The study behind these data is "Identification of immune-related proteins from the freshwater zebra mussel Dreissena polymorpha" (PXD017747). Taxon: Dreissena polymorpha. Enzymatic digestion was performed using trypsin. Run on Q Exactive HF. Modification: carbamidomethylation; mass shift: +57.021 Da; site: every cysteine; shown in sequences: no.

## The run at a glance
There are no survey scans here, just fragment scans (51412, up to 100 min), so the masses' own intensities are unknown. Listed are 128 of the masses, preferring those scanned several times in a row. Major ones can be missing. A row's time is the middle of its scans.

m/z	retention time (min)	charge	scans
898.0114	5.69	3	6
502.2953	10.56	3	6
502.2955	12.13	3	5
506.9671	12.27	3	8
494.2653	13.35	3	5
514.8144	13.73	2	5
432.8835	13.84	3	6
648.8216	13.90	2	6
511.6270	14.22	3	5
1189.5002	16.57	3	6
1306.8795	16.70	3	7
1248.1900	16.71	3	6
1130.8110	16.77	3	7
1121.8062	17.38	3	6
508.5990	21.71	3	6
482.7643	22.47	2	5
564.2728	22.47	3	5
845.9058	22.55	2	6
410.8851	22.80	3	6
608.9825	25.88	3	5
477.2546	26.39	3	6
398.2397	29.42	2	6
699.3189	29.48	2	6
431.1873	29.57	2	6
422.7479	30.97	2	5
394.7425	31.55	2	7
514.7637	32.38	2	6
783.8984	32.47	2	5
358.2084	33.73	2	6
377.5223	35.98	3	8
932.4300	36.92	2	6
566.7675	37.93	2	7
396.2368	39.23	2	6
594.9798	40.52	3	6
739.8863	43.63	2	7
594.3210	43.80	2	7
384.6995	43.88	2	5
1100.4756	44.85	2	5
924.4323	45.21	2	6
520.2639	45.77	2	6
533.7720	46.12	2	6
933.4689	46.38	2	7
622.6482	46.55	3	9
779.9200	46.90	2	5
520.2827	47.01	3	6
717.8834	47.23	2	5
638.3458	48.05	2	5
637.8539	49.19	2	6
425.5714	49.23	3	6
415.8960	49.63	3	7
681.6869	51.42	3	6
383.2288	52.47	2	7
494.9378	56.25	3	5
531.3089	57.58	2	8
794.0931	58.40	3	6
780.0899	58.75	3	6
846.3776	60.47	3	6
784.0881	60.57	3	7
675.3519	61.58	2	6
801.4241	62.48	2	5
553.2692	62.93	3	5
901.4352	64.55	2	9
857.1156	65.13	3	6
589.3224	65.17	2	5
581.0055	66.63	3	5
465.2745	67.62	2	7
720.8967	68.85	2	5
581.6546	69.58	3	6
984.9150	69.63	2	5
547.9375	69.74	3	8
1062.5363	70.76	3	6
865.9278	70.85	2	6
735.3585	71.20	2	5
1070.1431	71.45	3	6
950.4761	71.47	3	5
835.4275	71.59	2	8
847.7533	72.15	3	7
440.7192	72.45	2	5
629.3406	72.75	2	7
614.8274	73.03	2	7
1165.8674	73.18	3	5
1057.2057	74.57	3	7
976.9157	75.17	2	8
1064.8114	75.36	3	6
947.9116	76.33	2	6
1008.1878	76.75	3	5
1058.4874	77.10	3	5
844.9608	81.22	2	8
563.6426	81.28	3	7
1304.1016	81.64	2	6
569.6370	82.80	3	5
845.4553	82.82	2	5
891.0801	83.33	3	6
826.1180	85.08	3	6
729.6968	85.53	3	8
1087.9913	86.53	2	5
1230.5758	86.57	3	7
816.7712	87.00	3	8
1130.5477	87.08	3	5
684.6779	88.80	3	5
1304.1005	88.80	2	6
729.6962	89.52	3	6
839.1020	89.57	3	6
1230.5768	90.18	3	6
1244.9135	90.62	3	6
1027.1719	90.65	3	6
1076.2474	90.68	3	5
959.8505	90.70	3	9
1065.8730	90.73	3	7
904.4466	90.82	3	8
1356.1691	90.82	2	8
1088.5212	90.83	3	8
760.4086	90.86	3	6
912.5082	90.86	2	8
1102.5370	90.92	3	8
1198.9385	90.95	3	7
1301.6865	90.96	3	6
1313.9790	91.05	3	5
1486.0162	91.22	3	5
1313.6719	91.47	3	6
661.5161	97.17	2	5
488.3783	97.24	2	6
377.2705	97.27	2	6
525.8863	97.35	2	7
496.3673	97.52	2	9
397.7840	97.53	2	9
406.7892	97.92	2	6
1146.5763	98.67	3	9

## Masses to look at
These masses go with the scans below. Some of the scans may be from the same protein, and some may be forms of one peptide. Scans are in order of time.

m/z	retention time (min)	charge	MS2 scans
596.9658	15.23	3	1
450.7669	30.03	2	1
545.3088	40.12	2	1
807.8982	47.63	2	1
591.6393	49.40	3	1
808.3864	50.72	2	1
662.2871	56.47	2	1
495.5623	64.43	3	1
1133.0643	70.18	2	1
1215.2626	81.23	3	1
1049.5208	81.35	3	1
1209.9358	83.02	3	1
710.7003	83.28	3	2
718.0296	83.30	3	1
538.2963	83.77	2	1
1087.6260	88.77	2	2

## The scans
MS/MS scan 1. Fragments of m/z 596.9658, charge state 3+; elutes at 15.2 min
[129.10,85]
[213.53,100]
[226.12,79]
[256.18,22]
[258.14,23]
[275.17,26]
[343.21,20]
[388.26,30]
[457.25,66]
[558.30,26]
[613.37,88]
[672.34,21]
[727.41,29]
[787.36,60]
Explained peaks:
* 275.17 = y2
* 388.26 = y3
* 613.37 = y5
* 727.41 = y6
* 256.18 = b2
* 343.21 = b3
* 457.25 = b4
* 558.30 = b5
* 672.34 = b6
* 787.36 = b7
* 129.10 = y1-H2O
* 258.14 = y2-NH3
* 226.12 = internal PQ
Best candidate: RVSNTNDSSTNPQIQK
How sure: 99%
Protein: SH2 domain-containing protein (DPMN_110729, A0A9D4QNB0)

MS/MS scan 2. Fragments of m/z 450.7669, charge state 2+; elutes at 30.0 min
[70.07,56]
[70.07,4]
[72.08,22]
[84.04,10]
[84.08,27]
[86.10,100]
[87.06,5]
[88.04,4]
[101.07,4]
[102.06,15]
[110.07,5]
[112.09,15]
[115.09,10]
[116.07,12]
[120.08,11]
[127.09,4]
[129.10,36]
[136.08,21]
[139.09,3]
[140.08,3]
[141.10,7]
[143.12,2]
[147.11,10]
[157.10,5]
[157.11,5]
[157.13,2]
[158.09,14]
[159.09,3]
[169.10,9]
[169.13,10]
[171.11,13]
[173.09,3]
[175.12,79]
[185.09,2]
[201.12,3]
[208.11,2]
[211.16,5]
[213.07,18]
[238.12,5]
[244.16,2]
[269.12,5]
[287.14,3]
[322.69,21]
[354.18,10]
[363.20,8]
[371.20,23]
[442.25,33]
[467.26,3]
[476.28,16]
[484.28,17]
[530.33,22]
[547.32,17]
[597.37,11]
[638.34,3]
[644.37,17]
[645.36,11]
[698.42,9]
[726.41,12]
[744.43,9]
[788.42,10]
Explained peaks:
* 175.12 = y1
* 530.33 = y4
* 645.36 = y5
* 744.43 = y6
* 371.20 = b3
* 484.28 = b4
* 597.37 = b5
* 726.41 = b6
* 157.11 = y1-H2O
* 158.09 = y1-NH3
* 287.14 = y2-NH3
* 354.18 = b3-NH3
* 467.26 = b4-NH3
* 698.42 = a6
* 442.25 = p-NH3(2+)
* 72.08 = immonium V
* 84.04 = immonium E-H2O
* 86.10 = immonium L/I
* 88.04 = immonium D
* 102.06 = immonium E
* 112.09 = immonium R-NH3
Best candidate: RVDILER
How sure: 99%
Protein: WW domain-containing protein (DPMN_047858, A0A9D4DAH9)

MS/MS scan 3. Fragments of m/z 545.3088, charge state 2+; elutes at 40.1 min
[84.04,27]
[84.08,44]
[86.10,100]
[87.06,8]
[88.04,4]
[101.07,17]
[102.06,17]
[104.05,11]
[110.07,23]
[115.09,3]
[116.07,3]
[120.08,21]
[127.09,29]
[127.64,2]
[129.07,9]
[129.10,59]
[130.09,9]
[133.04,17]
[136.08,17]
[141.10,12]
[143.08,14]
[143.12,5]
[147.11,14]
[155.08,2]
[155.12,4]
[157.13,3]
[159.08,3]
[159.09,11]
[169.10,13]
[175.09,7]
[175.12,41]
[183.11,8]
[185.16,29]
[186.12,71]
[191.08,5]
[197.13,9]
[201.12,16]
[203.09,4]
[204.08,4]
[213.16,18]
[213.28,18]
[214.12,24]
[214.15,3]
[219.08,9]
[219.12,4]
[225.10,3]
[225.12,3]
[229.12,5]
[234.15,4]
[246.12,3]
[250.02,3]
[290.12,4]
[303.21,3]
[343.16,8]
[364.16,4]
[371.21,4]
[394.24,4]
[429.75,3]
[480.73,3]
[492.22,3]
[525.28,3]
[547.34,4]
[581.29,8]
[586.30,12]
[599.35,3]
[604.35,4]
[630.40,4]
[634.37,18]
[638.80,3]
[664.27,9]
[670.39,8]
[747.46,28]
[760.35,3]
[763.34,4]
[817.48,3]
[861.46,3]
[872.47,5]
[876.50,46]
Explained peaks:
* 175.12 = y1
* 303.21 = y2
* 547.34 = y4
* 634.37 = y5
* 747.46 = y6
* 876.50 = y7
* 214.12 = b2
* 343.16 = b3
* 429.75 = y7-H2O(2+)
* 87.06 = a1
* 186.12 = a2
* 84.04 = immonium E-H2O
* 84.08 = immonium K-NH3
* 86.10 = immonium L/I
* 102.06 = immonium E
* 104.05 = immonium M
Best candidate: NVELSIMKR
How sure: 99%
Protein: Proteasome subunit alpha type (DPMN_070505, A0A9D3Z5F4)

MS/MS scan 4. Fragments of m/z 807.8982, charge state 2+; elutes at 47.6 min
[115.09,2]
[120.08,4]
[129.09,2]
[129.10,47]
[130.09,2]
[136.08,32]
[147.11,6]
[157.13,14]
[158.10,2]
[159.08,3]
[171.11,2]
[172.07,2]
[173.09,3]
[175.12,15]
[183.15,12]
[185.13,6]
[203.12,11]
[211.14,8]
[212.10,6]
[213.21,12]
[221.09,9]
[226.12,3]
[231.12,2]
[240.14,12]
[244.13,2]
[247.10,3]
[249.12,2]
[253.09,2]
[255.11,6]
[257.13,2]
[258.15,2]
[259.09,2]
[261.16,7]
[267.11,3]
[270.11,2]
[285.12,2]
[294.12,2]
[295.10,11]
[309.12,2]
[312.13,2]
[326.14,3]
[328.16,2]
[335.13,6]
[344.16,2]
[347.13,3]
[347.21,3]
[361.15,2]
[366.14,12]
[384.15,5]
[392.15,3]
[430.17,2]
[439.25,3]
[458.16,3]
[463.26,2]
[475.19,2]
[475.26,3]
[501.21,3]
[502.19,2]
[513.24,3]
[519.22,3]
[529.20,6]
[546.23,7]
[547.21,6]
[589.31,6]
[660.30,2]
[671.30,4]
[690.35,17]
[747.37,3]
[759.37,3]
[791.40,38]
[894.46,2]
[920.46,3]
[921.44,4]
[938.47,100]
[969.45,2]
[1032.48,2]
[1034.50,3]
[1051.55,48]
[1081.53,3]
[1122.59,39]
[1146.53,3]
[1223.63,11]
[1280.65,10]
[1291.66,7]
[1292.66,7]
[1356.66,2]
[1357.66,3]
Explained peaks:
* 175.12 = y1
* 347.21 = y3
* 475.26 = y5
* 589.31 = y6
* 690.35 = y7
* 791.40 = y8
* 938.47 = y9
* 1051.55 = y10
* 1122.59 = y11
* 1223.63 = y12
* 1280.65 = y13
* 221.09 = b2
* 335.13 = b3
* 392.15 = b4
* 920.46 = y9-H2O
* 921.44 = y9-NH3
* 475.19 = b5-H2O
* 546.23 = b6-H2O
* 547.21 = b6-NH3
* 660.30 = b7-NH3
* 157.13 = internal AI-CO
* 159.08 = internal GT
* 172.07 = internal GN
* 173.09 = internal TA
* 185.13 = internal AI
* 249.12 = internal FT
* 344.16 = internal NGTA
* 463.26 = internal IFTT
* 120.08 = immonium F
* 136.08 = immonium Y
Best candidate: YGNGTAIFTTNGATAR
How sure: 99%
Protein: methylmalonate-semialdehyde dehydrogenase (CoA acylating) (DPMN_094828, A0A9D4L5R8)

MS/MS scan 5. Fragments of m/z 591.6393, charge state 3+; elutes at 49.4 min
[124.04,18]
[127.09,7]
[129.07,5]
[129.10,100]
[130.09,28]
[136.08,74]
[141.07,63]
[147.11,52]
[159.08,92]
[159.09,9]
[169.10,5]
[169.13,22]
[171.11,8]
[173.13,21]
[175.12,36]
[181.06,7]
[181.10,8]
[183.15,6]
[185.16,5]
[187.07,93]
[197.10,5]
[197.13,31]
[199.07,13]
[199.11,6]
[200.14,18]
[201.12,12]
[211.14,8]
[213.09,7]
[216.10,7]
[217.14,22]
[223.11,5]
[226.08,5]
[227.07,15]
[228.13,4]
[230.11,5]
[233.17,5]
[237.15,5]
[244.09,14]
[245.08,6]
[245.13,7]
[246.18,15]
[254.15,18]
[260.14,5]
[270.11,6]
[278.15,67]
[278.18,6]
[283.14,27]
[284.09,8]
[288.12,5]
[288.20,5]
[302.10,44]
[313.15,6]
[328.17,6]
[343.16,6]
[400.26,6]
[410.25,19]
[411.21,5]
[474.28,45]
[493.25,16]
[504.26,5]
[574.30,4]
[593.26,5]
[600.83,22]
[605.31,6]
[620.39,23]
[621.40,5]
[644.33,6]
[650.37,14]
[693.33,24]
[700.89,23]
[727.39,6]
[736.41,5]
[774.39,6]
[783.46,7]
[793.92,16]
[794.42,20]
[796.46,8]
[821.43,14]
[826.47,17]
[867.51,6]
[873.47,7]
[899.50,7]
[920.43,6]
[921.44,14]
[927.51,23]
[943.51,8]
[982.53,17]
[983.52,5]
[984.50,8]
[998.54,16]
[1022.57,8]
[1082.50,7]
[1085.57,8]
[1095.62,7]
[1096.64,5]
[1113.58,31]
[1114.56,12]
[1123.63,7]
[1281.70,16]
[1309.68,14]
Explained peaks:
* 147.11 = y1
* 278.15 = y2
* 474.28 = y4
* 605.31 = y5
* 943.51 = y9
* 600.83 = y11(2+)
* 650.37 = y12(2+)
* 700.89 = y13(2+)
* 736.41 = y14(2+)
* 793.92 = y15(2+)
* 187.07 = b2
* 302.10 = b3
* 129.10 = y1-H2O
* 130.09 = y1-NH3
* 260.14 = y2-H2O
* 284.09 = b3-H2O
* 159.08 = a2
* 270.11 = internal DAT-H2O
* 288.12 = internal DAT
* 328.17 = internal MPV
* 794.42 = y15(2+) isotope
Best candidate: GEDATVTRPAVAMPVMK
How sure: 99%
Protein: methylmalonate-semialdehyde dehydrogenase (CoA acylating) (DPMN_094828, A0A9D4L5R8)

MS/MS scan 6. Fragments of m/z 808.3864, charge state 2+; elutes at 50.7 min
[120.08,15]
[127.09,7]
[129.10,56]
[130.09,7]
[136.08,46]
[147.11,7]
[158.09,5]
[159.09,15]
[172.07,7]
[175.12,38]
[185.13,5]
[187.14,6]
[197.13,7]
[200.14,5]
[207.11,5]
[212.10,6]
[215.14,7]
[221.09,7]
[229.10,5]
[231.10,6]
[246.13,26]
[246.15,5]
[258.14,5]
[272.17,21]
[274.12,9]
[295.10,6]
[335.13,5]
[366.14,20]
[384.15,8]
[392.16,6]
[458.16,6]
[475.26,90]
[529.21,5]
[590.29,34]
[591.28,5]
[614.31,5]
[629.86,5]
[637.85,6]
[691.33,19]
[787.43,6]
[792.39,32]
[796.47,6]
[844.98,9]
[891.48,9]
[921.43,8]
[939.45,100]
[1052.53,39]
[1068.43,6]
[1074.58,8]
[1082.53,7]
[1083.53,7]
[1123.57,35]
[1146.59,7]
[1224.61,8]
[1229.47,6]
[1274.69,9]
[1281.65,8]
Compared with scan 4, the neutral mass is about 0.98 Da heavier. Recurring here: that scan's b2, b3, b4, y1 and y5. Moved by the same mass: scan 4's y6 to 590.29, y7 to 691.33, y8 to 792.39, y9 to 939.45, y10 to 1052.53.
Explained peaks:
* 175.12 = y1
* 246.15 = y2
* 475.26 = y5
* 590.29 = y6
* 691.33 = y7
* 792.39 = y8
* 939.45 = y9
* 1052.53 = y10
* 1123.57 = y11
* 1224.61 = y12
* 1281.65 = y13
* 221.09 = b2
* 335.13 = b3
* 392.16 = b4
* 158.09 = y1-NH3
* 921.43 = y9-H2O
* 172.07 = internal GN
* 185.13 = internal AI
* 120.08 = immonium F
* 136.08 = immonium Y
Best candidate: YGNGTAIFTTN(+0.98)GATAR
How sure: 99%
Protein: methylmalonate-semialdehyde dehydrogenase (CoA acylating) (DPMN_094828, A0A9D4L5R8)

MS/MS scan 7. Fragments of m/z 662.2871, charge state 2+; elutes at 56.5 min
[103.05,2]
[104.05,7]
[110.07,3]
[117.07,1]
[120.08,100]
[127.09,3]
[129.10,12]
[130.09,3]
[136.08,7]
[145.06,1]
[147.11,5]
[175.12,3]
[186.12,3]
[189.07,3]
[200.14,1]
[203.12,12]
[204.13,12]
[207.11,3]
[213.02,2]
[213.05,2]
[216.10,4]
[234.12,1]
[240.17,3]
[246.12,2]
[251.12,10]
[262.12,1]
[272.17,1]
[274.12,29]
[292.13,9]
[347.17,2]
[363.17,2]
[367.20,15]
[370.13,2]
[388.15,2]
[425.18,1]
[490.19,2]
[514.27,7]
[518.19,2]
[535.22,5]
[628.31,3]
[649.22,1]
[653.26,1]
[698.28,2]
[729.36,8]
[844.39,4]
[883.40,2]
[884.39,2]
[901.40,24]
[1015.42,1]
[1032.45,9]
Explained peaks:
* 147.11 = y1
* 204.13 = y2
* 367.20 = y3
* 514.27 = y4
* 628.31 = y5
* 729.36 = y6
* 844.39 = y7
* 901.40 = y8
* 1032.45 = y9
* 145.06 = b2
* 292.13 = b3
* 129.10 = y1-H2O
* 130.09 = y1-NH3
* 186.12 = y2-H2O
* 883.40 = y8-H2O
* 884.39 = y8-NH3
* 1015.42 = y9-NH3
* 274.12 = b3-H2O
* 117.07 = a2
* 189.07 = internal MG
* 216.10 = internal TN
* 234.12 = internal NF-CO
* 262.12 = internal NF
* 363.17 = internal TNF
* 388.15 = internal GDTN
* 425.18 = internal NFY
* 104.05 = immonium M
* 120.08 = immonium F
* 136.08 = immonium Y
Best candidate: GSFMGDTNFYGK
How sure: 99%
Protein: methylmalonate-semialdehyde dehydrogenase (CoA acylating) (DPMN_094828, A0A9D4L5R8)

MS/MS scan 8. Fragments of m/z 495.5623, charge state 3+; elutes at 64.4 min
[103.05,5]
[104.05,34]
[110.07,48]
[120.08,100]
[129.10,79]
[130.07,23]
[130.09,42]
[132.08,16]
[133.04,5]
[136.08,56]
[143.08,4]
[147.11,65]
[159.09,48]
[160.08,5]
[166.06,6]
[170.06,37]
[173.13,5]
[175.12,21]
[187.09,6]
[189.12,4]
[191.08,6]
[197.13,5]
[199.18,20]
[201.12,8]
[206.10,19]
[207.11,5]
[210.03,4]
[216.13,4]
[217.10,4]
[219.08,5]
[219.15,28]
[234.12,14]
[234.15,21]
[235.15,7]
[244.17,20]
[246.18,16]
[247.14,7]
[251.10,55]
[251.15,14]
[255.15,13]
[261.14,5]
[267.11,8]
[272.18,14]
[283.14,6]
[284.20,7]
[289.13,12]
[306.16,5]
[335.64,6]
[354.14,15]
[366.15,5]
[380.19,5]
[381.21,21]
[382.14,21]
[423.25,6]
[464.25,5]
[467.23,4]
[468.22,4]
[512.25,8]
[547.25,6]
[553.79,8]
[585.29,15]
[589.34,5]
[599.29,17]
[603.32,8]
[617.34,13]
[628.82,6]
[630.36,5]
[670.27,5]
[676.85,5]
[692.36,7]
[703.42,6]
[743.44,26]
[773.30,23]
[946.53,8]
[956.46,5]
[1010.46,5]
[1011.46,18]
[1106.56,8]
Explained peaks:
* 147.11 = y1
* 234.15 = y2
* 381.21 = y3
* 512.25 = y4
* 599.29 = y5
* 547.25 = y9(2+)
* 773.30 = b6
* 129.10 = y1-H2O
* 130.09 = y1-NH3
* 216.13 = y2-H2O
* 251.10 = a2
* 173.13 = internal IS-CO
* 191.08 = internal SM-CO
* 201.12 = internal IS
* 219.08 = internal SM
* 251.15 = internal IH
* 267.11 = internal HE
* 366.15 = internal SMF
* 380.19 = internal IHE
* 382.14 = internal HED
* 104.05 = immonium M
* 110.07 = immonium H
* 120.08 = immonium F
* 136.08 = immonium Y
Best candidate: DYIHEDISMFSK
How sure: 99%
Protein: SH2 domain-containing protein (DPMN_110729, A0A9D4QNB0)

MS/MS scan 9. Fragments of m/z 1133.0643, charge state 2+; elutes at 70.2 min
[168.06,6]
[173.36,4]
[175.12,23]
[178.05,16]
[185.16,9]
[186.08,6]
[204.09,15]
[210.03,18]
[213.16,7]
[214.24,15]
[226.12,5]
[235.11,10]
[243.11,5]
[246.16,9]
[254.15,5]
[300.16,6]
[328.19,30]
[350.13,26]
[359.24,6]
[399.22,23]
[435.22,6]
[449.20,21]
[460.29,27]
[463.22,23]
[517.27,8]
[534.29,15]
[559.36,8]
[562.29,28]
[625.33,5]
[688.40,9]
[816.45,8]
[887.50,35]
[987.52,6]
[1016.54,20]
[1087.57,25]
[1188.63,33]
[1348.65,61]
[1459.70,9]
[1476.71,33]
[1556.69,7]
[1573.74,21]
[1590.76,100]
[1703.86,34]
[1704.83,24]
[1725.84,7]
Explained peaks:
* 175.12 = y1
* 246.16 = y2
* 359.24 = y3
* 460.29 = y4
* 559.36 = y5
* 688.40 = y6
* 816.45 = y7
* 887.50 = y8
* 1016.54 = y9
* 1087.57 = y10
* 1188.63 = y11
* 1348.65 = y12
* 1476.71 = y13
* 1590.76 = y14
* 1703.86 = y15
* 213.16 = b2
* 328.19 = b3
* 399.22 = b4
* 562.29 = b5
* 1459.70 = y13-NH3
* 1573.74 = y14-NH3
* 185.16 = a2
* 534.29 = a5
* 235.11 = internal AY
* 243.11 = internal NQ
* 300.16 = internal LDA
* 350.13 = internal DAY
* 463.22 = internal LDAY
Best candidate: VLDAYINQCTAEAQEVTLAR
How sure: 99%
Protein: BRO1 domain-containing protein (DPMN_094536, A0A9D4R2R7)

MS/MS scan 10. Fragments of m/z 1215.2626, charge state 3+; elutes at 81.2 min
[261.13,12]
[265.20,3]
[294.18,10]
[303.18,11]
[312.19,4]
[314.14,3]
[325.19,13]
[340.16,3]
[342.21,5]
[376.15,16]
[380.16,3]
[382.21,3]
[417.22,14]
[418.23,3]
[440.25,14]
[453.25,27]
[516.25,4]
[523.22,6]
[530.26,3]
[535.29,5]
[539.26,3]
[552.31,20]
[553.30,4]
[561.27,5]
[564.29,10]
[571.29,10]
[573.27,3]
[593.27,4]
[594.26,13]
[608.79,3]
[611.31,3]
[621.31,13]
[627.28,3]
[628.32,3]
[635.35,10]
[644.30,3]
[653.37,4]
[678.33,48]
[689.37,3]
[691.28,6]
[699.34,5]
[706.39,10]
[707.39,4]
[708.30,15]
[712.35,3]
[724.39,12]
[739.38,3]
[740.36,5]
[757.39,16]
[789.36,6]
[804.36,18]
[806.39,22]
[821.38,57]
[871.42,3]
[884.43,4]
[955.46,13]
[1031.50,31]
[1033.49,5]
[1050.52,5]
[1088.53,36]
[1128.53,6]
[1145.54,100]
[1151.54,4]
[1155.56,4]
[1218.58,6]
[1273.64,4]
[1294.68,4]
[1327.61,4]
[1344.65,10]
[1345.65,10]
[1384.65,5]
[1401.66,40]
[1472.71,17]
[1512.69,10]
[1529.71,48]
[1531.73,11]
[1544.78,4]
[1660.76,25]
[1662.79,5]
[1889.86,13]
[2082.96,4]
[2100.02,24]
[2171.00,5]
Explained peaks:
* 303.18 = y2
* 417.22 = y3
* 564.29 = y4
* 621.31 = y5
* 678.33 = y6
* 806.39 = y7
* 1031.50 = y9
* 516.25 = y9(2+)
* 1088.53 = y10
* 573.27 = y11(2+)
* 608.79 = y12(2+)
* 1344.65 = y13
* 1401.66 = y14
* 1472.71 = y15
* 1529.71 = y16
* 1660.76 = y17
* 1889.86 = y19
* 2100.02 = y21
* 1050.52 = y21(2+)
* 2171.00 = y22
* 261.13 = b2
* 376.15 = b3
* 523.22 = b4
* 594.26 = b5
* 708.30 = b6
* 821.38 = b7
* 1145.54 = b10
* 1273.64 = b11
* 1544.78 = b14
* 789.36 = y7-NH3
* 1327.61 = y13-NH3
* 1384.65 = y14-NH3
* 1512.69 = y16-NH3
* 2082.96 = y21-NH3
* 530.26 = b5-CH4SO
* 644.30 = b6-CH4SO
* 691.28 = b6-NH3
* 757.39 = b7-CH4SO
* 804.36 = b7-NH3
* 1128.53 = b10-NH3
* 294.18 = internal PIT-H2O
* 312.19 = internal PIT
* 325.19 = internal NIP
* 340.16 = internal GGPQ
* 440.25 = internal PITQ
* 453.25 = internal PNLQ
* 552.31 = internal PNLQV
* 571.29 = internal PITQM
* 653.37 = internal PNLQVT
* 1345.65 = y13 isotope
Best candidate: M(+15.99)LDFANIPNLQVTAPITQMGAGQAGGPQQGGFNQR
How sure: 99%
Protein: Small ribosomal subunit protein eS17 (DPMN_113043, A0A9D4QQB1)

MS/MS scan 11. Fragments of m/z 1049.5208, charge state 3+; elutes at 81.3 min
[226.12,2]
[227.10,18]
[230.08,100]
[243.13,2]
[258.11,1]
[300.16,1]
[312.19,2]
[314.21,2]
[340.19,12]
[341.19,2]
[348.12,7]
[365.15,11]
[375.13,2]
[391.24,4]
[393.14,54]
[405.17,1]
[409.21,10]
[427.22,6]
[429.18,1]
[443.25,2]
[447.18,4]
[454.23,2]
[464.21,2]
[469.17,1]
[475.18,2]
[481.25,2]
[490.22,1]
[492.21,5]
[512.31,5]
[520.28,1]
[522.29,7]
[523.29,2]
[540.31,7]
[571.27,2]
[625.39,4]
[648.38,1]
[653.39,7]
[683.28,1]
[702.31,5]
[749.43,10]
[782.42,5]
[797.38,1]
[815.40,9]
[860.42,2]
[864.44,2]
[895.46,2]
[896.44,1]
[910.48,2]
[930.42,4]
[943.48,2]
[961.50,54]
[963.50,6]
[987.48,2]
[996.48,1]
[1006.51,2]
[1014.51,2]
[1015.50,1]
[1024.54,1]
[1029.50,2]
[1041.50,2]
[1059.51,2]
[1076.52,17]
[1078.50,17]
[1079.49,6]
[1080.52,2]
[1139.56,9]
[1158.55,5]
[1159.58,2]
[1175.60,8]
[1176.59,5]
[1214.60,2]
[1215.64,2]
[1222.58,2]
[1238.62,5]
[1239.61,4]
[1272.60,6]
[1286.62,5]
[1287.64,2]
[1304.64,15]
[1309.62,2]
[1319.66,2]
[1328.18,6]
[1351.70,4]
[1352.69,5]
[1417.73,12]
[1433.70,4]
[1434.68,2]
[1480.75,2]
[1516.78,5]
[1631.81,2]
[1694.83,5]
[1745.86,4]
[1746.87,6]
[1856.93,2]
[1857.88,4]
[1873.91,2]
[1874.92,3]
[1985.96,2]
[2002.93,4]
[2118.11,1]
Explained peaks:
* 391.24 = y3
* 520.28 = y4
* 648.38 = y5
* 749.43 = y6
* 864.44 = y7
* 961.50 = y8
* 481.25 = y8(2+)
* 1076.52 = y9
* 1175.60 = y10
* 1304.64 = y11
* 1417.73 = y12
* 1516.78 = y13
* 1631.81 = y14
* 1745.86 = y15
* 1873.91 = y16
* 2002.93 = y17
* 1328.18 = y23(2+)
* 230.08 = b2
* 393.14 = b3
* 492.21 = b4
* 943.48 = y8-H2O
* 1059.51 = y9-NH3
* 1158.55 = y10-NH3
* 1286.62 = y11-H2O
* 1856.93 = y16-NH3
* 1985.96 = y17-NH3
* 1319.66 = y23-NH3(2+)
* 375.13 = b3-H2O
* 475.18 = b4-NH3
* 365.15 = a3
* 464.21 = a4
* 227.10 = internal PE
* 243.13 = internal EI
* 258.11 = internal EQ
* 314.21 = internal ISL
* 340.19 = internal PEI
* 427.22 = internal PEIS
* 443.25 = internal EISL
* 540.31 = internal PEISL
* 571.27 = internal PDTKE
* 653.39 = internal PEISLL
* 702.31 = internal PDTKEM
* 1746.87 = y15 isotope
* 1874.92 = y16 isotope
Best candidate: DNYVPEISLLEQNDVIEVDPDTKEMLK
How sure: 99%
Protein: Small ribosomal subunit protein eS17 (DPMN_113043, A0A9D4QQB1)

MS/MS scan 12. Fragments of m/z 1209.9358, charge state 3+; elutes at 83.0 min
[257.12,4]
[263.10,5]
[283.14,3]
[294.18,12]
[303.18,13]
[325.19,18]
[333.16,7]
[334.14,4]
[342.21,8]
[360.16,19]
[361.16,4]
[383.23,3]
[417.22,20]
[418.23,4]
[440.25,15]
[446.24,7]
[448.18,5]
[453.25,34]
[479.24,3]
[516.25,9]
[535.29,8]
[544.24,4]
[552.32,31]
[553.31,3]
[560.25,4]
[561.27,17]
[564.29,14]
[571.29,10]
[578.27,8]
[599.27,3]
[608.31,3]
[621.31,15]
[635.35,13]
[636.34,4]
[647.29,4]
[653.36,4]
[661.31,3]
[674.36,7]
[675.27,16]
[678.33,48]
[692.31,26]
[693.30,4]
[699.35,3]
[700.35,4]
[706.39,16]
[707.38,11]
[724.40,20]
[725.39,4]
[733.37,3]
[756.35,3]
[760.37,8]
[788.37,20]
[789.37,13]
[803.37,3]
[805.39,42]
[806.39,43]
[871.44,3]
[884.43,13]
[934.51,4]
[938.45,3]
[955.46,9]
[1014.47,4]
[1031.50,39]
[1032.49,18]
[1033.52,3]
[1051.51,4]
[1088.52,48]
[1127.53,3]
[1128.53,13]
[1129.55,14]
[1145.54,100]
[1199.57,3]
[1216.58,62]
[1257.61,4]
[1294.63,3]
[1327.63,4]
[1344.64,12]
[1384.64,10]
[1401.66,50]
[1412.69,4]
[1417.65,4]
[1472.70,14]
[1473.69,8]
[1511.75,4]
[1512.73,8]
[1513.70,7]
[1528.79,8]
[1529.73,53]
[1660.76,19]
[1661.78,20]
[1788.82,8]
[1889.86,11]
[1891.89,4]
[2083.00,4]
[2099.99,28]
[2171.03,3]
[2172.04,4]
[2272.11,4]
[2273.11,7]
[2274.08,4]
Relative to scan 10, the neutral mass is about 15.98 Da lighter. The peaks in common include scan 10's y13, y14, y15, y16, y17, y19, y21 and y22. Shifted by that mass: scan 10's b5 to 578.27, b6 to 692.31, b7 to 805.39, b10 to 1129.55, b14 to 1528.79.
Explained peaks:
* 303.18 = y2
* 417.22 = y3
* 564.29 = y4
* 621.31 = y5
* 678.33 = y6
* 806.39 = y7
* 1031.50 = y9
* 516.25 = y9(2+)
* 1088.52 = y10
* 1145.54 = y11
* 1216.58 = y12
* 1344.64 = y13
* 1401.66 = y14
* 1472.70 = y15
* 1529.73 = y16
* 1660.76 = y17
* 1788.82 = y18
* 1889.86 = y19
* 2099.99 = y21
* 2171.03 = y22
* 2272.11 = y23
* 360.16 = b3
* 578.27 = b5
* 692.31 = b6
* 805.39 = b7
* 1129.55 = b10
* 1257.61 = b11
* 1528.79 = b14
* 661.31 = y6-NH3
* 789.37 = y7-NH3
* 1014.47 = y9-NH3
* 1128.53 = y11-NH3
* 1199.57 = y12-NH3
* 1327.63 = y13-NH3
* 1384.64 = y14-NH3
* 2083.00 = y21-NH3
* 1127.53 = y23-H2O(2+)
* 560.25 = b5-H2O
* 675.27 = b6-NH3
* 788.37 = b7-NH3
* 884.43 = b8-H2O
* 1511.75 = b14-NH3
* 257.12 = internal QQ
* 263.10 = internal DF
* 283.14 = internal GPQ
* 325.19 = internal NIP
* 333.16 = internal FAN
* 334.14 = internal DFA
* 361.16 = internal TQM
* 383.23 = internal TAPI
* 440.25 = internal PITQ
* 446.24 = internal FANI
* 448.18 = internal DFAN
* 453.25 = internal PNLQ
* 552.32 = internal PNLQV
* 571.29 = internal PITQM
* 653.36 = internal PNLQVT
* 2172.04 = y22 isotope
* 2273.11 = y23 isotope
Best candidate: MLDFANIPNLQVTAPITQMGAGQAGGPQQGGFNQR
How sure: 99%
Protein: Small ribosomal subunit protein eS17 (DPMN_113043, A0A9D4QQB1)

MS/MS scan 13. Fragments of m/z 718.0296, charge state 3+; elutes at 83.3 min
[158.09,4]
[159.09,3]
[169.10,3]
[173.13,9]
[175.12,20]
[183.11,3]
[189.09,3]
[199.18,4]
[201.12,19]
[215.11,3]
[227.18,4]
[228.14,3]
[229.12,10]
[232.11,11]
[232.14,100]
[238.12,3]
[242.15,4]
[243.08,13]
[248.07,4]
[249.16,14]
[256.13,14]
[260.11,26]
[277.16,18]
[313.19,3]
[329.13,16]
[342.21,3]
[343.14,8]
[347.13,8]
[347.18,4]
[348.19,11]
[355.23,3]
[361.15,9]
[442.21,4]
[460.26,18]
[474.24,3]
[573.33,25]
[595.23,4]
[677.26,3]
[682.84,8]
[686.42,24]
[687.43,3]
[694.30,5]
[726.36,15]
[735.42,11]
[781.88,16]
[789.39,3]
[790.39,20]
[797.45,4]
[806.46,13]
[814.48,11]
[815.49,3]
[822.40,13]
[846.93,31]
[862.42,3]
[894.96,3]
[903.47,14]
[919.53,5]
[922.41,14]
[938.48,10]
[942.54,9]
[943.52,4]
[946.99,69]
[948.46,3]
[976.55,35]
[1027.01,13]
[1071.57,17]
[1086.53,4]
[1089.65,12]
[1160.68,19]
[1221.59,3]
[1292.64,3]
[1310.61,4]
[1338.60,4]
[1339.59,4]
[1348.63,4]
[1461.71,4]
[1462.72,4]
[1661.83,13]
Explained peaks:
* 175.12 = y1
* 232.14 = y2
* 460.26 = y4
* 573.33 = y5
* 686.42 = y6
* 814.48 = y7
* 942.54 = y9
* 1071.57 = y10
* 682.84 = y13(2+)
* 726.36 = y14(2+)
* 790.39 = y15(2+)
* 846.93 = y16(2+)
* 903.47 = y17(2+)
* 946.99 = y18(2+)
* 1027.01 = y19(2+)
* 260.11 = b2
* 347.13 = b3
* 1338.60 = b13
* 158.09 = y1-NH3
* 215.11 = y2-NH3
* 797.45 = y7-NH3
* 781.88 = y15-NH3(2+)
* 894.96 = y17-NH3(2+)
* 938.48 = y18-NH3(2+)
* 329.13 = b3-H2O
* 442.21 = b4-H2O
* 232.11 = a2
* 1310.61 = a13
* 173.13 = internal SL-CO
* 183.11 = internal SL-H2O
* 199.18 = internal LI-CO
* 201.12 = internal SL
* 227.18 = internal LI
* 229.12 = internal LD
* 242.15 = internal IQ
* 248.07 = internal CS
* 313.19 = internal AQL
* 343.14 = internal CSL-H2O
* 355.23 = internal LIQ
* 361.15 = internal CSL
* 474.24 = internal CSLI
* 1339.59 = b13 isotope
Best candidate: VCSLIQSGVDEGAQLLLDGR + a sodium ion in place of a proton (+21.982 Da) (site open)
How sure: 90%
Protein: methylmalonate-semialdehyde dehydrogenase (CoA acylating) (DPMN_094828, A0A9D4L5R8)

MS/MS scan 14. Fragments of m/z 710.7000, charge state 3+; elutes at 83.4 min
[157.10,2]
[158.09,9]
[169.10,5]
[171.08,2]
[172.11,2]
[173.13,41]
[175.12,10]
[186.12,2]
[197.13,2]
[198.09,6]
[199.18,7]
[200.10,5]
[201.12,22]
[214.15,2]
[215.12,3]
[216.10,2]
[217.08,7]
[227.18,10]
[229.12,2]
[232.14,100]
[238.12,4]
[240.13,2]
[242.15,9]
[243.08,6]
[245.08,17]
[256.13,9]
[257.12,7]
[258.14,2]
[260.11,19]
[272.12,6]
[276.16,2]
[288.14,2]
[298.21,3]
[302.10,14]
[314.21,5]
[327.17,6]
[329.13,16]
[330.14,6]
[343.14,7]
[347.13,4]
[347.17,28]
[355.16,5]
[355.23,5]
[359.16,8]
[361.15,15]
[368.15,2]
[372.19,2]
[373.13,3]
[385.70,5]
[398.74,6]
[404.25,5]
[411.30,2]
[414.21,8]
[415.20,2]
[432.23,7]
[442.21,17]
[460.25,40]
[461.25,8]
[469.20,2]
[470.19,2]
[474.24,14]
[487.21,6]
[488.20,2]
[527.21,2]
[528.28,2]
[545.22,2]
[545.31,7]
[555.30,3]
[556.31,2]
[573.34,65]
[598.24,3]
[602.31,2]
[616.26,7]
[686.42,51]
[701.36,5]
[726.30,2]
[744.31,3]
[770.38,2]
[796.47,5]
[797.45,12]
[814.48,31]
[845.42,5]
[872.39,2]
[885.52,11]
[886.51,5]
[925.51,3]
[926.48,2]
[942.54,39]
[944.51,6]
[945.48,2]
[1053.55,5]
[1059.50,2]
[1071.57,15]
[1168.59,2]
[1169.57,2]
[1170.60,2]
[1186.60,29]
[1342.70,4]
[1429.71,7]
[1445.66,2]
Compared with scan 13, the neutral mass is about 21.99 Da lighter. The peaks in common include that scan's y1, y2, y4, y5, y6, y7, y9 and y10.
Explained peaks:
* 175.12 = y1
* 232.14 = y2
* 347.17 = y3
* 460.25 = y4
* 573.34 = y5
* 686.42 = y6
* 814.48 = y7
* 885.52 = y8
* 942.54 = y9
* 1071.57 = y10
* 1186.60 = y11
* 1342.70 = y13
* 1429.71 = y14
* 260.11 = b2
* 701.36 = b6
* 845.42 = b8
* 1059.50 = b10
* 158.09 = y1-NH3
* 215.12 = y2-NH3
* 330.14 = y3-NH3
* 556.31 = y5-NH3
* 796.47 = y7-H2O
* 797.45 = y7-NH3
* 398.74 = y7-H2O(2+)
* 925.51 = y9-NH3
* 1053.55 = y10-H2O
* 1168.59 = y11-H2O
* 1169.57 = y11-NH3
* 329.13 = b3-H2O
* 442.21 = b4-H2O
* 555.30 = b5-H2O
* 770.38 = b7-H2O
* 926.48 = b9-H2O
* 157.10 = internal GV
* 172.11 = internal AQ-CO
* 173.13 = internal SL-CO
* 198.09 = internal QS-H2O
* 199.18 = internal LI-CO
* 200.10 = internal AQ
* 201.12 = internal SL
* 214.15 = internal IQ-CO
* 216.10 = internal QS
* 217.08 = internal DE-CO
* 227.18 = internal LI
* 229.12 = internal LD
* 242.15 = internal IQ
* 245.08 = internal DE
* 257.12 = internal GAQ
* 272.12 = internal GVD
* 302.10 = internal DEG
* 314.21 = internal SLI
* 343.14 = internal CSL-H2O
* 355.23 = internal LIQ
* 359.16 = internal SGVD
* 361.15 = internal CSL
* 372.19 = internal QSGV
* 373.13 = internal DEGA
* 474.24 = internal CSLI
Best candidate: VCSLIQSGVDEGAQLLLDGR
How sure: 99%
Protein: methylmalonate-semialdehyde dehydrogenase (CoA acylating) (DPMN_094828, A0A9D4L5R8)

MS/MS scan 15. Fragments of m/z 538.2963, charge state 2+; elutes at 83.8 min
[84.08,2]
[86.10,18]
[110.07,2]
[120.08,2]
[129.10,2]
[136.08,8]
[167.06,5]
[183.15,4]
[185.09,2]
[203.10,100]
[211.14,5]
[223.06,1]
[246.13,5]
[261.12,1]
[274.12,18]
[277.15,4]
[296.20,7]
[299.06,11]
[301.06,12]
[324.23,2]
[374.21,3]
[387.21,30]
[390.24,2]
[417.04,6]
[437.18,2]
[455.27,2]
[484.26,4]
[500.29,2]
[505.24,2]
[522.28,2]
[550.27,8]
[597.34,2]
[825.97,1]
Explained peaks:
* 203.10 = y2
* 274.12 = b2
* 387.21 = b3
* 500.29 = b4
* 185.09 = y2-H2O
* 246.13 = a2
* 183.15 = internal PI-CO
* 211.14 = internal PI
* 261.12 = internal YP
* 277.15 = internal LY
* 390.24 = internal LLY
* 550.27 = internal CLLY
* 86.10 = immonium L/I
* 136.08 = immonium Y
Best candidate: ICLLYPIPS
How sure: 99%
Protein: SH2 domain-containing protein (DPMN_110729, A0A9D4QNB0)

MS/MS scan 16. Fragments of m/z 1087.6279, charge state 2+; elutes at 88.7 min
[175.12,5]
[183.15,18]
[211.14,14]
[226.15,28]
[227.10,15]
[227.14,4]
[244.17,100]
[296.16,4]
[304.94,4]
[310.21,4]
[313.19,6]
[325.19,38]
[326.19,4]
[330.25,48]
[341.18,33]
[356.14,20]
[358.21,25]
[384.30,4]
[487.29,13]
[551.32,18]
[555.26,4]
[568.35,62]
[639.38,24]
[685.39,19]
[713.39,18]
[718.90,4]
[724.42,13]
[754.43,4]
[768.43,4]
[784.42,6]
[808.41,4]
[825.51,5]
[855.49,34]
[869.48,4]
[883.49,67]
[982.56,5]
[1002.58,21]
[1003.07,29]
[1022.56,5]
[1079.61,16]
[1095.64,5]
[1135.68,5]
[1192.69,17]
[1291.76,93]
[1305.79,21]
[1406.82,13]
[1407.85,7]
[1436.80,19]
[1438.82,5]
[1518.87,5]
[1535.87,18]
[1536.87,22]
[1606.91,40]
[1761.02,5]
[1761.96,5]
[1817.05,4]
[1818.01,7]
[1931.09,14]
Explained peaks: none
Best candidate: not identified

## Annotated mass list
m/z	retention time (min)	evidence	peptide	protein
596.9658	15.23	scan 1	RVSNTNDSSTNPQIQK	SH2 domain-containing protein (A0A9D4QNB0)
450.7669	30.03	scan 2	RVDILER	WW domain-containing protein (A0A9D4DAH9)
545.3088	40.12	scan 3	NVELSIMKR	Proteasome subunit alpha type (A0A9D3Z5F4)
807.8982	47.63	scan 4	YGNGTAIFTTNGATAR	methylmalonate-semialdehyde dehydrogenase (CoA acylating) (A0A9D4L5R8)
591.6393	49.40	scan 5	GEDATVTRPAVAMPVMK	methylmalonate-semialdehyde dehydrogenase (CoA acylating) (A0A9D4L5R8)
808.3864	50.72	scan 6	YGNGTAIFTTN(+0.98)GATAR	methylmalonate-semialdehyde dehydrogenase (CoA acylating) (A0A9D4L5R8)
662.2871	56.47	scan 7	GSFMGDTNFYGK	methylmalonate-semialdehyde dehydrogenase (CoA acylating) (A0A9D4L5R8)
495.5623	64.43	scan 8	DYIHEDISMFSK	SH2 domain-containing protein (A0A9D4QNB0)
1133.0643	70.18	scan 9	VLDAYINQCTAEAQEVTLAR	BRO1 domain-containing protein (A0A9D4R2R7)
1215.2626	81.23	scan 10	M(+15.99)LDFANIPNLQVTAPITQMGAGQAGGPQQGGFNQR	Small ribosomal subunit protein eS17 (A0A9D4QQB1)
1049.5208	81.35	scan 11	DNYVPEISLLEQNDVIEVDPDTKEMLK	Small ribosomal subunit protein eS17 (A0A9D4QQB1)
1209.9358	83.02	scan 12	MLDFANIPNLQVTAPITQMGAGQAGGPQQGGFNQR	Small ribosomal subunit protein eS17 (A0A9D4QQB1)
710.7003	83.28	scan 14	VCSLIQSGVDEGAQLLLDGR	methylmalonate-semialdehyde dehydrogenase (CoA acylating) (A0A9D4L5R8)
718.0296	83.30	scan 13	VCSLIQSGVDEGAQLLLDGR with a sodium ion in place of a proton (+21.982 Da); the site is not settled	methylmalonate-semialdehyde dehydrogenase (CoA acylating) (A0A9D4L5R8)
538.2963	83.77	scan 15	ICLLYPIPS	SH2 domain-containing protein (A0A9D4QNB0)
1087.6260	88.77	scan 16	no label	-

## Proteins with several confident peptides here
- Scans 1, 8 and 15: 3 peptides of SH2 domain-containing protein (DPMN_110729, A0A9D4QNB0). These scans cover residues 302-317, 425-436 and 580-588 of its 588 residues.
- Scans 4, 5, 6, 7, 13 and 14: 4 peptides of methylmalonate-semialdehyde dehydrogenase (CoA acylating) (DPMN_094828, A0A9D4L5R8). These scans cover residues 355-374, 431-446, 477-488 and 506-522 of its 522 residues.
- Scans 10, 11 and 12: 2 peptides of Small ribosomal subunit protein eS17 (DPMN_113043, A0A9D4QQB1). These scans cover residues 82-143 of its 146 residues.